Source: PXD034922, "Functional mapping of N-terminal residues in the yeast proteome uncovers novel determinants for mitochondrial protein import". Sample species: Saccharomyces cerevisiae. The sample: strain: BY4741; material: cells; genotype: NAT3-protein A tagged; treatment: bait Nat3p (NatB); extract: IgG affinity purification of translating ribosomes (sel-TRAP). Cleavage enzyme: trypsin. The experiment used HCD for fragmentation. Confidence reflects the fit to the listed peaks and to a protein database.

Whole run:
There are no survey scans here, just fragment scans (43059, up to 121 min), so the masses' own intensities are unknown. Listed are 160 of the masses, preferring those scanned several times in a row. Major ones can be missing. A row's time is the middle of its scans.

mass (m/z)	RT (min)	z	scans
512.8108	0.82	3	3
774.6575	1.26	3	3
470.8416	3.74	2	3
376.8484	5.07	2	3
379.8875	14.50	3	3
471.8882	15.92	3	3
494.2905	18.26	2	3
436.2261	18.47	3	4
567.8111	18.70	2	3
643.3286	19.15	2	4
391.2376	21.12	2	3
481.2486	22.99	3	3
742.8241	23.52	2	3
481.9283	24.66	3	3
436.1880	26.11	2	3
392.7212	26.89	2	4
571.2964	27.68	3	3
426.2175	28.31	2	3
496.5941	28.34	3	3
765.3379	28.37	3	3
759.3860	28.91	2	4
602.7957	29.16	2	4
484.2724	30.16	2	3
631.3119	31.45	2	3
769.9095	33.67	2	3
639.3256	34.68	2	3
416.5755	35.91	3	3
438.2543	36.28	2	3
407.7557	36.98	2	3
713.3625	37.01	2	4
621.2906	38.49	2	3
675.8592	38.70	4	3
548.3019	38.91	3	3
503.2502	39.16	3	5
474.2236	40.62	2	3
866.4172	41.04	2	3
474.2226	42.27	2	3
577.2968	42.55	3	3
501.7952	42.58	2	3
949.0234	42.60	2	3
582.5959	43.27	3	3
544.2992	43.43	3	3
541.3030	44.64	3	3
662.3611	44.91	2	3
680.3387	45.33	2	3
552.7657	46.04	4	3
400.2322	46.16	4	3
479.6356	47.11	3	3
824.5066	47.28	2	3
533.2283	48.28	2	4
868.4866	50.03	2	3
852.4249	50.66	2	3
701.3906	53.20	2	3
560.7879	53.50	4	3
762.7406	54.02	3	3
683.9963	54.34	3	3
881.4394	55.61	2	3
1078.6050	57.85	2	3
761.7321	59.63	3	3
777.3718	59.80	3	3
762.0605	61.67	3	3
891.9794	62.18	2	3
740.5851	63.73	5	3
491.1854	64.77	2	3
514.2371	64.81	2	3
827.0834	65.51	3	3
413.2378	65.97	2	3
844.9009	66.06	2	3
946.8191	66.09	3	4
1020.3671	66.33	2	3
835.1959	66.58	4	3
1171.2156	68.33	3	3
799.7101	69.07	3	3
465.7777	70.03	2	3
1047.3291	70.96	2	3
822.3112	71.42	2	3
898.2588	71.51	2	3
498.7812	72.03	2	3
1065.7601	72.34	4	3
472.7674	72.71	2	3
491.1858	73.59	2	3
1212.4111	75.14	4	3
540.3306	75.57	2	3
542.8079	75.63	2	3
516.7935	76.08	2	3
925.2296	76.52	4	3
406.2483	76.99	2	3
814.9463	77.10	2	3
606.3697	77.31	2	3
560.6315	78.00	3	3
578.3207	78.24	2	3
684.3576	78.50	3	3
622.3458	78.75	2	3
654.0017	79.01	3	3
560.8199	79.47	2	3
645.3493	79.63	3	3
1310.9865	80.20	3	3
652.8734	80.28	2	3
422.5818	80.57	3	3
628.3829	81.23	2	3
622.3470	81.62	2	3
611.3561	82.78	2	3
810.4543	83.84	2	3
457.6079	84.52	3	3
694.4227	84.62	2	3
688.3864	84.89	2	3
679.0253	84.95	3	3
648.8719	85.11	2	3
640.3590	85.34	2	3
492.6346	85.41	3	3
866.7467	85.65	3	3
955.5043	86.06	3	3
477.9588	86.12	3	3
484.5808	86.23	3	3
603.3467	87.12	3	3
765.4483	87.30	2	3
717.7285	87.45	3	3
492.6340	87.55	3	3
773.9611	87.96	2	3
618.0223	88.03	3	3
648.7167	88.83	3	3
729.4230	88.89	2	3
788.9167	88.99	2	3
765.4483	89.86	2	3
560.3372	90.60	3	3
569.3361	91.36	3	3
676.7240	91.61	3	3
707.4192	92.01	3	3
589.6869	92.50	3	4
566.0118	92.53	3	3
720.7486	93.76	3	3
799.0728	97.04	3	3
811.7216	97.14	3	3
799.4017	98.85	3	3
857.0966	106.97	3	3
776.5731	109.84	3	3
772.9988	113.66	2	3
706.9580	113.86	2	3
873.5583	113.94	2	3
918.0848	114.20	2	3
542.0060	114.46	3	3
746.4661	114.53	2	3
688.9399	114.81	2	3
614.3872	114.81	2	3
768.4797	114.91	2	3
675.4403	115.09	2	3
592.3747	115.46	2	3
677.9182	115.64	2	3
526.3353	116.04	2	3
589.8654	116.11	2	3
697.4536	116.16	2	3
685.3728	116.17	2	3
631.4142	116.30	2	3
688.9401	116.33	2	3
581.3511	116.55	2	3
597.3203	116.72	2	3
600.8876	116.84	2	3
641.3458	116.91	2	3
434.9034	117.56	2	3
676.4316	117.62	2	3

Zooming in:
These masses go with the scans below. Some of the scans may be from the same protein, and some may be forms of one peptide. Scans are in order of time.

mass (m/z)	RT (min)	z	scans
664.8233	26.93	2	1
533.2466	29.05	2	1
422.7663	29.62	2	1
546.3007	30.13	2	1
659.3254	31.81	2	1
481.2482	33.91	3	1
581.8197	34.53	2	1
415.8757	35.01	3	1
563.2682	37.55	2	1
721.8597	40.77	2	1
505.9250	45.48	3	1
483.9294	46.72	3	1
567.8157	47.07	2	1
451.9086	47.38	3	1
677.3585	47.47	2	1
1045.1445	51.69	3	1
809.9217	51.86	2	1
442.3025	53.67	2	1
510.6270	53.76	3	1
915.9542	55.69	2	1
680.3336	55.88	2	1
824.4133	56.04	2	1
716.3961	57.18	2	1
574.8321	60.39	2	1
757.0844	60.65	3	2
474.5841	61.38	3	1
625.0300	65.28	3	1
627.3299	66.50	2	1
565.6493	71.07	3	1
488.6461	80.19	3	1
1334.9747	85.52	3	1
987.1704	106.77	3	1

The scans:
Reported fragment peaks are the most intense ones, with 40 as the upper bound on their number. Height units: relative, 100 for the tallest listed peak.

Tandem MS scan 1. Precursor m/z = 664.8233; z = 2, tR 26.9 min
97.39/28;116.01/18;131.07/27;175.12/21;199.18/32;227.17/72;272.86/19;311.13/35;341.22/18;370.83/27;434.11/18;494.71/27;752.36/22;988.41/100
Labelled peaks: 988.41 [y9], 494.71 [y9^2+], 227.17 [b2], 341.22 [b3], 199.18 [a2]
First choice: LLNPEEDDANAK (confidence 0.40) or something else (confidence 0.60)

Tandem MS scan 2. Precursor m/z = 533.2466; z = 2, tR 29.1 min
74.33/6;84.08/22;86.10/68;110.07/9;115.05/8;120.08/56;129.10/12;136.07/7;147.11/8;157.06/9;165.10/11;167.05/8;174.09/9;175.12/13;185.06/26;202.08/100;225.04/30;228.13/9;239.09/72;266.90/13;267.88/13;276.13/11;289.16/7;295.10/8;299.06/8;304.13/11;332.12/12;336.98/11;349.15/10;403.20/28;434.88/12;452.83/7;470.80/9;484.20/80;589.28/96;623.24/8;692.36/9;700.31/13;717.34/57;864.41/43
Labelled peaks: 175.12 [y1], 289.16 [y2], 403.20 [y3], 589.28 [y4], 717.34 [y5], 864.41 [y6], 202.08 [b2], 349.15 [b3], 700.31 [y5-17], 185.06 [b2-17], 332.12 [b3-17], 174.09 [a2], 276.13 [int(FQ)], 120.08 [imm F]
First choice: SNFQWNNR (confidence 0.99)

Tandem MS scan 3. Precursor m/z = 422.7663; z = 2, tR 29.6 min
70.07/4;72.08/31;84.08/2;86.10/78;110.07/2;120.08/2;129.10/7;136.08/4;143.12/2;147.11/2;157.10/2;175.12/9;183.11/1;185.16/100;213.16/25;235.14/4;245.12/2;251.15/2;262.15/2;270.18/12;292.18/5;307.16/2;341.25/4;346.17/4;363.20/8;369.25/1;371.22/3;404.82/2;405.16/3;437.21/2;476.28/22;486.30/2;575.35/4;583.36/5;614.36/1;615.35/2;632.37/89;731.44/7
Labelled peaks: 175.12 [y1], 262.15 [y2], 363.20 [y3], 476.28 [y4], 575.35 [y5], 632.37 [y6], 731.44 [y7], 213.16 [b2], 270.18 [b3], 369.25 [b4], 245.12 [y2-17], 346.17 [y3-17], 614.36 [y6-18], 615.35 [y6-17], 185.16 [a2], 341.25 [a4], 129.10 [int(VG-28)], 157.10 [int(VG)], 72.08 [imm V], 86.10 [imm L/I]
First choice: LVGVITSR (confidence 0.99)

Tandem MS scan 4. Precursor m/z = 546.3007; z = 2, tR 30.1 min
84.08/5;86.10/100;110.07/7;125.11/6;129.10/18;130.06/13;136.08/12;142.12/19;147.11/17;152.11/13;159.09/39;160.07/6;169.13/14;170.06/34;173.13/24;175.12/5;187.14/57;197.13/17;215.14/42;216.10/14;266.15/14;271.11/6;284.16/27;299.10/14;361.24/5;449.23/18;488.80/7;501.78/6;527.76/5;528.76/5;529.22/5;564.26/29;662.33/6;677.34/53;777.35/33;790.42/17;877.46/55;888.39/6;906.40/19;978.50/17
Labelled peaks: 147.11 [y1], 449.23 [y4], 564.26 [y5], 677.34 [y6], 790.42 [y7], 877.46 [y8], 978.50 [y9], 215.14 [b2], 129.10 [y1-18], 197.13 [b2-18], 284.16 [b3-18], 187.14 [a2], 84.08 [imm K-17], 86.10 [imm L/I]
First choice: LTSIIDSNTK (confidence 0.99)

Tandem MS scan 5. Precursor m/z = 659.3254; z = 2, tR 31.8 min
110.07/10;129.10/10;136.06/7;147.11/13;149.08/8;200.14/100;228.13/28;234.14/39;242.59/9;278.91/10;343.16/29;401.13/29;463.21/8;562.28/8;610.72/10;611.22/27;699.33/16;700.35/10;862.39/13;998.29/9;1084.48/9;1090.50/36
Labelled peaks: 147.11 [y1], 234.14 [y2], 463.21 [y4], 562.28 [y5], 699.33 [y6], 862.39 [y7], 228.13 [b2], 343.16 [b3], 129.10 [y1-18], 200.14 [a2], 110.07 [imm H]
First choice: NIDLYHVNDSK (confidence 0.99)

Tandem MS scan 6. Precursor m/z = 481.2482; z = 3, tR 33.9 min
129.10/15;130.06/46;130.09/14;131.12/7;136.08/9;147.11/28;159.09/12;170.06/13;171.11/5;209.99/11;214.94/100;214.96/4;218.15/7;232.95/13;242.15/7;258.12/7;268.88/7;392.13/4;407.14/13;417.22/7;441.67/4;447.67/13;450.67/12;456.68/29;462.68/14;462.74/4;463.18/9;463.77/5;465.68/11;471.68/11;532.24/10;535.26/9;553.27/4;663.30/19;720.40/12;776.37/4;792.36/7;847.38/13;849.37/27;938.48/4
Labelled peaks: 417.22 [y3], 532.24 [y4], 663.30 [y5], 776.37 [y6], 553.27 [b6], 535.26 [b6-18]
First choice: HSVAASLLMDNQR (confidence 0.90)

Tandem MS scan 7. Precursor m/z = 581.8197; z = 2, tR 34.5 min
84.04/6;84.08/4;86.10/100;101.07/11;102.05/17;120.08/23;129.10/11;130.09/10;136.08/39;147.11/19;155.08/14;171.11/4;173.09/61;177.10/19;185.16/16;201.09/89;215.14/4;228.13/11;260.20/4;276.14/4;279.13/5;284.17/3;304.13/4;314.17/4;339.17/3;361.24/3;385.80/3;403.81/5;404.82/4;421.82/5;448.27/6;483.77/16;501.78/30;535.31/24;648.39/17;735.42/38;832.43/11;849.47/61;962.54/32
Labelled peaks: 147.11 [y1], 260.20 [y2], 361.24 [y3], 448.27 [y4], 535.31 [y5], 648.39 [y6], 735.42 [y7], 849.47 [y8], 962.54 [y9], 201.09 [b2], 314.17 [b3], 129.10 [y1-18], 130.09 [y1-17], 832.43 [y8-17], 173.09 [a2], 215.14 [int(TI)], 228.13 [int(IN)], 84.04 [imm E-18], 84.08 [imm K-17], 86.10 [imm L/I], 102.05 [imm E]
First choice: AEINSLSSTIK (confidence 0.99)

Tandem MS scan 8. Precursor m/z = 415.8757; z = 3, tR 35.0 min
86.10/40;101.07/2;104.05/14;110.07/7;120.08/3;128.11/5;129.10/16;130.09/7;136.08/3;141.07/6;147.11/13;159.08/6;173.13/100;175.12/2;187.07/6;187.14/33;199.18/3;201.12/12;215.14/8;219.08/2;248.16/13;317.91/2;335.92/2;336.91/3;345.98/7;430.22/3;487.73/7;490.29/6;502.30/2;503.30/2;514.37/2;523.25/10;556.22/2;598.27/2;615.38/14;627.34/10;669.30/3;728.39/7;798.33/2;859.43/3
Labelled peaks: 147.11 [y1], 248.16 [y2], 490.29 [y4], 627.34 [y5], 728.39 [y6], 859.43 [y7], 430.22 [y7^2+], 487.73 [y8^2+], 523.25 [y9^2+], 201.12 [b2], 129.10 [y1-18], 130.09 [y1-17], 173.13 [a2], 159.08 [int(AD-28)], 187.07 [int(AD)], 86.10 [imm L/I], 104.05 [imm M], 110.07 [imm H]
First choice: SIADMTHLETK (confidence 0.99)

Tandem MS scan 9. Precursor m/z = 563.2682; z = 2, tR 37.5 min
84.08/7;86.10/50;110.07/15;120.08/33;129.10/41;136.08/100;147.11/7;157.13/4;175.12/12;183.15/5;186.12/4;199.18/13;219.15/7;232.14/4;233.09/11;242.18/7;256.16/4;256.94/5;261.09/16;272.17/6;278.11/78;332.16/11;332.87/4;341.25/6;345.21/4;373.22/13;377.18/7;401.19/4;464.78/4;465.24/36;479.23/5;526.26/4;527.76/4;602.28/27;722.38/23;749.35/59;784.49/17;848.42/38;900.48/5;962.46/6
Labelled peaks: 175.12 [y1], 272.17 [y2], 373.22 [y3], 602.28 [y5], 749.35 [y6], 848.42 [y7], 962.46 [y8], 278.11 [b2], 377.18 [b3], 261.09 [b2-17], 120.08 [imm F], 136.08 [imm Y]
First choice: YNVFNDTPR (confidence 0.99)

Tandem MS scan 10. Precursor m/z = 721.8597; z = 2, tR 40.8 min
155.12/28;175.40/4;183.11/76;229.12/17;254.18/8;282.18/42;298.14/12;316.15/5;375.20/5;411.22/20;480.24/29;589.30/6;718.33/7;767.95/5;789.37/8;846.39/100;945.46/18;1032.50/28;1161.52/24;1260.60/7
Labelled peaks: none made
First choice: unidentified

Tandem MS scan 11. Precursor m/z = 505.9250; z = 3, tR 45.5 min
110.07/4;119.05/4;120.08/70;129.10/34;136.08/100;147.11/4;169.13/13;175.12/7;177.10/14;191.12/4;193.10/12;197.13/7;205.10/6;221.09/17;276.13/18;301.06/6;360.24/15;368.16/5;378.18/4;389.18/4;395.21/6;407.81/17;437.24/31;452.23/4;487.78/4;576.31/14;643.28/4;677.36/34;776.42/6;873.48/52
Labelled peaks: 175.12 [y1], 360.24 [y3], 576.31 [y5], 677.36 [y6], 873.48 [y8], 437.24 [y8^2+], 221.09 [b2], 368.16 [b3], 643.28 [b6], 193.10 [a2], 169.13 [int(PV-28)], 177.10 [int(GF-28)], 197.13 [int(PV)], 205.10 [int(GF)], 276.13 [int(GFA)], 120.08 [imm F], 136.08 [imm Y]
First choice: YGFAGFPVTTDGKR (confidence 0.99)

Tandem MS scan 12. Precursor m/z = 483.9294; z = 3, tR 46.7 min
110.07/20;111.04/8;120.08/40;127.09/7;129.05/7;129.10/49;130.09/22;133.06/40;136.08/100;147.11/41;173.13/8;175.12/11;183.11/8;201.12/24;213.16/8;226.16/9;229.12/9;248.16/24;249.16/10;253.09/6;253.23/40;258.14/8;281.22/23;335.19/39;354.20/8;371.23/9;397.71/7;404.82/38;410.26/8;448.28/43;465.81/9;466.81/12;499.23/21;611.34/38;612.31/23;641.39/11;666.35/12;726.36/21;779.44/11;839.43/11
Labelled peaks: 147.11 [y1], 248.16 [y2], 335.19 [y3], 448.28 [y4], 611.34 [y5], 499.23 [b4], 612.31 [b5], 726.36 [b6], 839.43 [b7], 129.10 [y1-18], 130.09 [y1-17], 354.20 [y6-17^2+], 173.13 [int(LS-28)], 183.11 [int(LS-18)], 201.12 [int(LS)], 229.12 [int(DI)], 253.09 [int(HD)], 110.07 [imm H], 120.08 [imm F], 136.08 [imm Y]
First choice: FVHDINLYLSTK (confidence 0.99)

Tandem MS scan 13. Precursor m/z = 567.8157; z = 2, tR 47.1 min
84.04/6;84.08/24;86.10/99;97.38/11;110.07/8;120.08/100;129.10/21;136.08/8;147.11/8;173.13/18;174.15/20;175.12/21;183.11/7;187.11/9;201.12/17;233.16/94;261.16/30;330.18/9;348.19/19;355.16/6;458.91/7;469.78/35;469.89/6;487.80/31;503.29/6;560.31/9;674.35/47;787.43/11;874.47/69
Labelled peaks: 175.12 [y1], 503.29 [y4], 560.31 [y5], 674.35 [y6], 787.43 [y7], 874.47 [y8], 261.16 [b2], 348.19 [b3], 330.18 [b3-18], 233.16 [a2], 173.13 [int(LS-28)], 183.11 [int(LS-18)], 201.12 [int(LS)], 86.10 [imm L/I], 120.08 [imm F]
First choice: FLSLNGTNLR (confidence 0.99)

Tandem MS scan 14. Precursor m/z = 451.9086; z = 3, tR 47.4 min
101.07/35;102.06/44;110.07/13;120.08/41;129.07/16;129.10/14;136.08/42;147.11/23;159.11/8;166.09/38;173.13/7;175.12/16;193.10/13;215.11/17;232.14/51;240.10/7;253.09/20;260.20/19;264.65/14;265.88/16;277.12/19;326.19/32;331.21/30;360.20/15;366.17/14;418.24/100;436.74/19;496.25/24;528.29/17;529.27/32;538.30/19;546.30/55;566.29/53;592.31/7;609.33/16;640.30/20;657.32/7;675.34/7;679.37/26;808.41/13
Labelled peaks: 175.12 [y1], 232.14 [y2], 331.21 [y3], 418.24 [y4], 546.30 [y5], 675.34 [y6], 566.29 [b5], 679.37 [b6], 808.41 [b7], 215.11 [y2-17], 528.29 [y5-18], 529.27 [y5-17], 264.65 [y5-18^2+], 657.32 [y6-18], 173.13 [a2], 538.30 [a5], 253.09 [int(HD)], 366.17 [int(LHD)], 101.07 [imm Q], 102.06 [imm E], 110.07 [imm H]
First choice: SLHDLLEQSVGR (confidence 0.99)

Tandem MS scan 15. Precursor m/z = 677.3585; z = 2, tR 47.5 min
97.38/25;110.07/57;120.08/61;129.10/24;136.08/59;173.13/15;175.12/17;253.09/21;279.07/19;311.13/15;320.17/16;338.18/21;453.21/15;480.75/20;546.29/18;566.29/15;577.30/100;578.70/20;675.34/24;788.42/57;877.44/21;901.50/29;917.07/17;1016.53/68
Same neutral mass as scan 14, at another charge and at about the same time. Recurring here: that scan's b5, y1, y5 and y6.
Labelled peaks: 175.12 [y1], 546.29 [y5], 675.34 [y6], 788.42 [y7], 901.50 [y8], 1016.53 [y9], 577.30 [y10^2+], 338.18 [b3], 453.21 [b4], 566.29 [b5], 320.17 [b3-18], 173.13 [a2], 253.09 [int(HD)], 110.07 [imm H]
First choice: SLHDLLEQSVGR (confidence 0.99)

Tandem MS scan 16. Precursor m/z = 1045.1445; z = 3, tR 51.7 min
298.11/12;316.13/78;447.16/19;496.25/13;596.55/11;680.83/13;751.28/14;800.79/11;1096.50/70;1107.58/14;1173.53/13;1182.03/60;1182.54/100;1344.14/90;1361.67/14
Labelled peaks: 680.83 [y12^2+], 1096.50 [y20^2+], 1182.03 [y22^2+], 1344.14 [y25^2+], 316.13 [b3], 447.16 [b4], 1173.53 [y22-17^2+], 298.11 [b3-18], 496.25 [int(PNIGN)], 1182.54 [y22^2+ iso1]
First choice: NSNMPNIGNPSSINMSDFGRPPNNSSQTR (confidence 0.60) or something else (confidence 0.40)

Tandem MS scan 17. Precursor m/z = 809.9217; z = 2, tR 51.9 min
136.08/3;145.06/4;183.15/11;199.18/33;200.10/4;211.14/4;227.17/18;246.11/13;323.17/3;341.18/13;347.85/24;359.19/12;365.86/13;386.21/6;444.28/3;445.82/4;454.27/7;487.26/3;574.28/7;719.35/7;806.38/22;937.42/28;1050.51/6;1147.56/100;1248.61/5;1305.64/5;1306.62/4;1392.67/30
Labelled peaks: 386.21 [y3], 487.26 [y4], 719.35 [y6], 806.38 [y7], 937.42 [y8], 1050.51 [y9], 1147.56 [y10], 574.28 [y10^2+], 1248.61 [y11], 1305.64 [y12], 1392.67 [y13], 227.17 [b2], 454.27 [b5-18], 199.18 [a2], 145.06 [int(SG)], 183.15 [int(PI-28)], 211.14 [int(PI)], 246.11 [int(SGT)], 359.19 [int(LSGT)]
First choice: LLSGTPIMSTMTPNR (confidence 0.99)

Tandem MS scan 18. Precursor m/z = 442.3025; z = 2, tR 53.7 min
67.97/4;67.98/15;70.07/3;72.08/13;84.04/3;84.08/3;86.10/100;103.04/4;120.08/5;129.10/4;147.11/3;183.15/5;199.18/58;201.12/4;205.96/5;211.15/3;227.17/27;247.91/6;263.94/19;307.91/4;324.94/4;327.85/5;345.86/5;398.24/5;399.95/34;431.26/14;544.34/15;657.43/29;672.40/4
Labelled peaks: 147.11 [y1], 431.26 [y4], 544.34 [y5], 657.43 [y6], 227.17 [b2], 129.10 [y1-18], 199.18 [a2], 398.24 [int(LLGN)], 84.08 [imm K-17], 86.10 [imm L/I]
First choice: LLLLGNIK (confidence 0.99)

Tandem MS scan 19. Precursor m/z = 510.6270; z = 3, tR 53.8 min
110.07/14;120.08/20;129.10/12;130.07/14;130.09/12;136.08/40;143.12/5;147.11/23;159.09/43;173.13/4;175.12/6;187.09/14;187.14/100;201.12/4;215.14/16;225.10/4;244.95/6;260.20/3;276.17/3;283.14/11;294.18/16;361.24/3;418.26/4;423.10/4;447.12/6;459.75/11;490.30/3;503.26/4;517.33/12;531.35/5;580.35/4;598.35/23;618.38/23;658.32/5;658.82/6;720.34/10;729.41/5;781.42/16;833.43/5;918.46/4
Labelled peaks: 147.11 [y1], 260.20 [y2], 361.24 [y3], 418.26 [y4], 531.35 [y5], 618.38 [y6], 598.35 [b5], 129.10 [y1-18], 130.09 [y1-17], 201.12 [y4-17^2+], 729.41 [y7-17], 580.35 [b5-18], 159.09 [imm W]
First choice: KNLEIWQSLGTLK (confidence 0.99)

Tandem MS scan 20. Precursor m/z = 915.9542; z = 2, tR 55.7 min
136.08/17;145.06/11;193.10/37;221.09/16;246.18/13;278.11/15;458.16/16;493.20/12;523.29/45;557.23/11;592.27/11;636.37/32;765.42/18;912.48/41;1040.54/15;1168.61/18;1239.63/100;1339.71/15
Labelled peaks: 246.18 [y2], 523.29 [y5], 636.37 [y6], 765.42 [y7], 912.48 [y8], 1040.54 [y9], 1168.61 [y10], 1239.63 [y11], 221.09 [b2], 278.11 [b3], 493.20 [b5], 592.27 [b6], 193.10 [a2], 145.06 [int(GS)], 136.08 [imm Y]
First choice: GYGSQVAQQFEIGGYVK (confidence 0.99)

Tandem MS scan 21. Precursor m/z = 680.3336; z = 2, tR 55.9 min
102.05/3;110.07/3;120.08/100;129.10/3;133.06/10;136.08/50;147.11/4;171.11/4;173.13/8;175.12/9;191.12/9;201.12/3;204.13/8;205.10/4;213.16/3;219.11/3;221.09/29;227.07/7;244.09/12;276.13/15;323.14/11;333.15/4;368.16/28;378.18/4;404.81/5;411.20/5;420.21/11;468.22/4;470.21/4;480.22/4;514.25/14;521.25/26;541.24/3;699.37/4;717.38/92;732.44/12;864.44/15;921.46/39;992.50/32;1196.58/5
Relative to scan 11, the neutral mass is about 156.10 Da lighter. The peaks in common include that scan's b2 and b3. Moved by the same mass: scan 11's y3 to 204.13 (y2 here), y5 to 420.21 (y4 here), y6 to 521.25 (y5 here), y8 to 717.38 (y7 here).
Labelled peaks: 147.11 [y1], 204.13 [y2], 420.21 [y4], 521.25 [y5], 717.38 [y7], 864.44 [y8], 921.46 [y9], 992.50 [y10], 1196.58 [y12], 221.09 [b2], 368.16 [b3], 129.10 [y1-18], 699.37 [y7-18], 173.13 [int(VT-28)], 191.12 [int(FA-28)], 201.12 [int(VT)], 205.10 [int(GF)], 219.11 [int(FA)], 276.13 [int(GFA)], 333.15 [int(GFAG)], 514.25 [int(PVTTD)], 120.08 [imm F], 136.08 [imm Y]
First choice: YGFAGFPVTTDGK (confidence 0.99)

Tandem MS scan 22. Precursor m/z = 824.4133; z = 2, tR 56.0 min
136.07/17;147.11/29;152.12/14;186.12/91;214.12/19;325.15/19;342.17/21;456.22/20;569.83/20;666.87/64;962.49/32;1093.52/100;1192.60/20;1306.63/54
Labelled peaks: 147.11 [y1], 962.49 [y8], 1093.52 [y9], 1192.60 [y10], 1306.63 [y11], 214.12 [b2], 342.17 [b3], 456.22 [b4], 325.15 [b3-17], 186.12 [a2]
First choice: NVQNVMDSQLQMLK (confidence 0.90)

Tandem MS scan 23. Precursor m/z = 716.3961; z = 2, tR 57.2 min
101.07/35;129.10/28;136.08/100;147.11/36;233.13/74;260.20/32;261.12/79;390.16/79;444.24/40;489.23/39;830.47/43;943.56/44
Labelled peaks: 147.11 [y1], 260.20 [y2], 830.47 [y8], 943.56 [y9], 261.12 [b2], 390.16 [b3], 489.23 [b4], 129.10 [y1-18], 233.13 [a2], 101.07 [imm Q], 136.08 [imm Y]
First choice: PYEVLSQAGNLLK (confidence 0.99)

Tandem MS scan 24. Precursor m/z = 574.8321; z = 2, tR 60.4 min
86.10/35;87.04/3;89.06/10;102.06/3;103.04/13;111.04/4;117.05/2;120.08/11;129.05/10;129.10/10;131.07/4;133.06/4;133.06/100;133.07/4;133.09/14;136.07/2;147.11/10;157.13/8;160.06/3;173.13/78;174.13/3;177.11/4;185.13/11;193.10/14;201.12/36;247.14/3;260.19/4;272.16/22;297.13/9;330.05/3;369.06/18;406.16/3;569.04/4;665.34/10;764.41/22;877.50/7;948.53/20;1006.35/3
Labelled peaks: 147.11 [y1], 260.19 [y2], 665.34 [y5], 764.41 [y6], 877.50 [y7], 948.53 [y8], 201.12 [b2], 272.16 [b3], 129.10 [y1-18], 173.13 [a2], 157.13 [int(IA-28)], 185.13 [int(IA)], 247.14 [int(VF)], 406.16 [int(FEE)], 86.10 [imm L/I], 102.06 [imm E], 120.08 [imm F], 174.13 [a2 iso1]
First choice: SIAIVFEEIK (confidence 0.99)

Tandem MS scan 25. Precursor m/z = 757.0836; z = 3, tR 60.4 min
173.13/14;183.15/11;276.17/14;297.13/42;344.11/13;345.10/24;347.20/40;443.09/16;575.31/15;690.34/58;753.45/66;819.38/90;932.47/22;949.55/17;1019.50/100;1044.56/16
Labelled peaks: 276.17 [y2], 347.20 [y3], 575.31 [y5], 690.34 [y6], 819.38 [y7], 932.47 [y8], 1019.50 [y9], 753.45 [b7]
First choice: KLAPTEIPVSTISIEDLDATR (confidence 0.90)

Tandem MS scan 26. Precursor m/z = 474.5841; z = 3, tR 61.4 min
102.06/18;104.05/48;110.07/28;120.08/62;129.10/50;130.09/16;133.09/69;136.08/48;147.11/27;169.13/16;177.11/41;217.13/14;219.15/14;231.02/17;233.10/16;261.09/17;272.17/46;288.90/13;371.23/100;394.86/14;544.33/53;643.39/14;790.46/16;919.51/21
Labelled peaks: none made
First choice: not identified

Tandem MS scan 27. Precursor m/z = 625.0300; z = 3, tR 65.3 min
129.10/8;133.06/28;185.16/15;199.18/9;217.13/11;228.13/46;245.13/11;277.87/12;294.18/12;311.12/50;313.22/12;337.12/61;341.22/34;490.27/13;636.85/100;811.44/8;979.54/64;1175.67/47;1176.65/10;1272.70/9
Labelled peaks: 811.44 [y6], 979.54 [y8], 490.27 [y8^2+], 1175.67 [y10], 1272.70 [y11], 636.85 [y11^2+], 228.13 [b3], 341.22 [b4], 129.10 [y1-18], 313.22 [a4], 217.13 [int(FP-28)], 245.13 [int(FP)], 294.18 [int(PPV)]
First choice: AGVIIFPPVPAFYTRPK (confidence 0.90)

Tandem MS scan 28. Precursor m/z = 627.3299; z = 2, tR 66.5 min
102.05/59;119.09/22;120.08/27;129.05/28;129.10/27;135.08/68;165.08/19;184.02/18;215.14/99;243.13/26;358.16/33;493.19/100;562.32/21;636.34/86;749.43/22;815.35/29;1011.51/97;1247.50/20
Labelled peaks: 636.34 [y5], 749.43 [y6], 1011.51 [y8], 243.13 [b2], 358.16 [b3], 215.14 [a2], 102.05 [imm E], 120.08 [imm F]
First choice: IEDFISFINR (confidence 0.90)

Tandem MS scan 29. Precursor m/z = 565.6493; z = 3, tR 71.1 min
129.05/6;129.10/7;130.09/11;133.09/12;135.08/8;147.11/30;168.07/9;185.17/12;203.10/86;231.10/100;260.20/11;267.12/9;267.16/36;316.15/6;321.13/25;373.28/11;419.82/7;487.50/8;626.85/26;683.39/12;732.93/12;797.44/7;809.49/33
Labelled peaks: 147.11 [y1], 260.20 [y2], 373.28 [y3], 809.49 [y7], 626.85 [y11^2+], 683.39 [y12^2+], 732.93 [y13^2+], 797.44 [y14^2+], 231.10 [b2], 129.10 [y1-18], 130.09 [y1-17], 203.10 [a2], 316.15 [int(LSD)]
First choice: TEVLSDLQHAIDILK (confidence 0.99)

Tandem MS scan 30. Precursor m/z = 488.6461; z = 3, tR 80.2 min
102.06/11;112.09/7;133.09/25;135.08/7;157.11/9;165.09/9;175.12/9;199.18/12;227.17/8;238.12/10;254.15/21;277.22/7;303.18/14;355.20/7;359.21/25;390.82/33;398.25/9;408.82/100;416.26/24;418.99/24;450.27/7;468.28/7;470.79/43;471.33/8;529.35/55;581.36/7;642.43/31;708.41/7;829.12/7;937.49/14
Labelled peaks: none made
First choice: none found

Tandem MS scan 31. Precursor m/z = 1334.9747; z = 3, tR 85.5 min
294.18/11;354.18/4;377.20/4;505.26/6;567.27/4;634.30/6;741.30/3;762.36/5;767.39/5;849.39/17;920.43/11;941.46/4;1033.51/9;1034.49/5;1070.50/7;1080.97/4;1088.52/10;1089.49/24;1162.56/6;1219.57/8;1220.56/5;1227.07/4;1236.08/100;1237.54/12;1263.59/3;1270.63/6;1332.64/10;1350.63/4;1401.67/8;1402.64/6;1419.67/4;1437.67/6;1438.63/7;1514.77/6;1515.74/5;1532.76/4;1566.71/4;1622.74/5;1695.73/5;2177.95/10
Labelled peaks: 377.20 [y3], 505.26 [y4], 634.30 [y5], 762.36 [y6], 849.39 [y7], 920.43 [y8], 1033.51 [y9], 1162.56 [y10], 1263.59 [y11], 1350.63 [y12], 1437.67 [y13], 1566.71 [y14], 1695.73 [y15], 2177.95 [y19], 1089.49 [y19^2+], 1236.08 [y22^2+], 941.46 [b9], 1088.52 [b10], 1219.57 [b11], 1332.64 [b12], 1419.67 [b13], 1532.76 [b14], 1080.97 [y19-17^2+], 1227.07 [y22-18^2+], 567.27 [b6-18], 1070.50 [b10-18], 1401.67 [b13-18], 1402.64 [b13-17], 1514.77 [b14-18], 1515.74 [b14-17], 294.18 [int(PPV)], 354.18 [int(PQQ)], 741.30 [int(PQQEEE)]
First choice: ELVGDALDQFMISLPPVPQQEEESSTELASQEQETK (confidence 0.99)

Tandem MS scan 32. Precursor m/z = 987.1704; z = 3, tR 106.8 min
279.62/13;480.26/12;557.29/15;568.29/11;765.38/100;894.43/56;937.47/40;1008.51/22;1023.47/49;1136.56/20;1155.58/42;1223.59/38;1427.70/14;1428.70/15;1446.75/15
Labelled peaks: 480.26 [y4], 765.38 [y7], 894.43 [y8], 1023.47 [y9], 1136.56 [y10], 1223.59 [y11], 1427.70 [y13], 557.29 [b5], 1428.70 [y13 iso1]
First choice: DLTNLLFETALLTSGFSLEEPTSFASR (confidence 0.90)

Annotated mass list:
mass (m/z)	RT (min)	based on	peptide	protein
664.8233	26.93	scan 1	LLNPEEDDANAK (only a guess)	MHP1, if the peptide is right
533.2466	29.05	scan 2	SNFQWNNR	NOB1
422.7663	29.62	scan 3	LVGVITSR	IMD2
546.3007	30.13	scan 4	LTSIIDSNTK	SVL3
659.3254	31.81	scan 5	NIDLYHVNDSK	SVL3
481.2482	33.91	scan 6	HSVAASLLMDNQR	MHP1
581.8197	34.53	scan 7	AEINSLSSTIK	BRE1
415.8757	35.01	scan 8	SIADMTHLETK	BRE1
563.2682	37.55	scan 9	YNVFNDTPR	POM152
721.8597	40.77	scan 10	unlabelled	-
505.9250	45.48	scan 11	YGFAGFPVTTDGKR	IMD2
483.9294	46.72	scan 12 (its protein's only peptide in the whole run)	FVHDINLYLSTK	DUS3 (rests on one peptide)
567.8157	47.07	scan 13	FLSLNGTNLR	MHP1
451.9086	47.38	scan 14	SLHDLLEQSVGR	PAD1
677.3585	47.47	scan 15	SLHDLLEQSVGR	PAD1
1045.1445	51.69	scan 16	NSNMPNIGNPSSINMSDFGRPPNNSSQTR (uncertain)	SVL3, if the peptide is right
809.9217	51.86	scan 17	LLSGTPIMSTMTPNR	NET1
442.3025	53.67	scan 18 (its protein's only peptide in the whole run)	LLLLGNIK	AXL1 (rests on one peptide)
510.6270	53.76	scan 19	KNLEIWQSLGTLK	NOB1
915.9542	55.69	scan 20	GYGSQVAQQFEIGGYVK	RFA2
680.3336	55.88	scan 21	YGFAGFPVTTDGK	IMD2
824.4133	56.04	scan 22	NVQNVMDSQLQMLK	GCN2
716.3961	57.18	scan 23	PYEVLSQAGNLLK	YNR021W
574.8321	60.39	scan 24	SIAIVFEEIK	POM152
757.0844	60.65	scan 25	KLAPTEIPVSTISIEDLDATR	SRO9
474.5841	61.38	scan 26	unlabelled	-
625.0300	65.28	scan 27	AGVIIFPPVPAFYTRPK	PAD1
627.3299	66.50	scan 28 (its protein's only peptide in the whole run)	IEDFISFINR	CBP1 (rests on one peptide)
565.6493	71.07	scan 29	TEVLSDLQHAIDILK	BRE1
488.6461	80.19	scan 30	unlabelled	-
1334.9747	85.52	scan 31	ELVGDALDQFMISLPPVPQQEEESSTELASQEQETK	SRO9
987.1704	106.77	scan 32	DLTNLLFETALLTSGFSLEEPTSFASR	HSC82

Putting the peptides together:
- Scans 2 and 19: 2 peptides of 20S-pre-rRNA D-site endonuclease NOB1 (NOB1, Q08444). These scans cover residues 51-63 and 352-359 of its 459 residues.
- Scans 3, 11 and 21: 3 peptides of Inosine-5'-monophosphate dehydrogenase 2 (IMD2, P38697). These scans cover residues 144-157 and 161-168 of its 523 residues.
- Scans 4 and 5: 2 peptides of Styryl dye vacuolar localization protein 3 (SVL3, Q03088). These scans cover residues 29-39 and 100-109 of its 825 residues. Scan 16 may belong here too.
- Scans 6 and 13: 2 peptides of MAP-homologous protein 1 (MHP1, P43638). These scans cover residues 80-92 and 896-905 of its 1398 residues. Scan 1 may belong here too.
- Scans 7, 8 and 29: 3 peptides of E3 ubiquitin-protein ligase BRE1 (BRE1, Q07457). These scans cover residues 265-275, 405-419 and 581-591 of its 700 residues.
- Scans 9 and 24: 2 peptides of Nucleoporin POM152 (POM152, P39685). These scans cover residues 5-13 and 534-543 of its 1337 residues.
- Scans 14, 15 and 27: 2 peptides of Flavin prenyltransferase PAD1, mitochondrial (PAD1, P33751). These scans cover residues 193-221 of its 242 residues.
- Scans 25 and 31: 2 peptides of RNA-binding protein SRO9 (SRO9, P25567). These scans cover residues 43-63 and 384-419 of its 434 residues.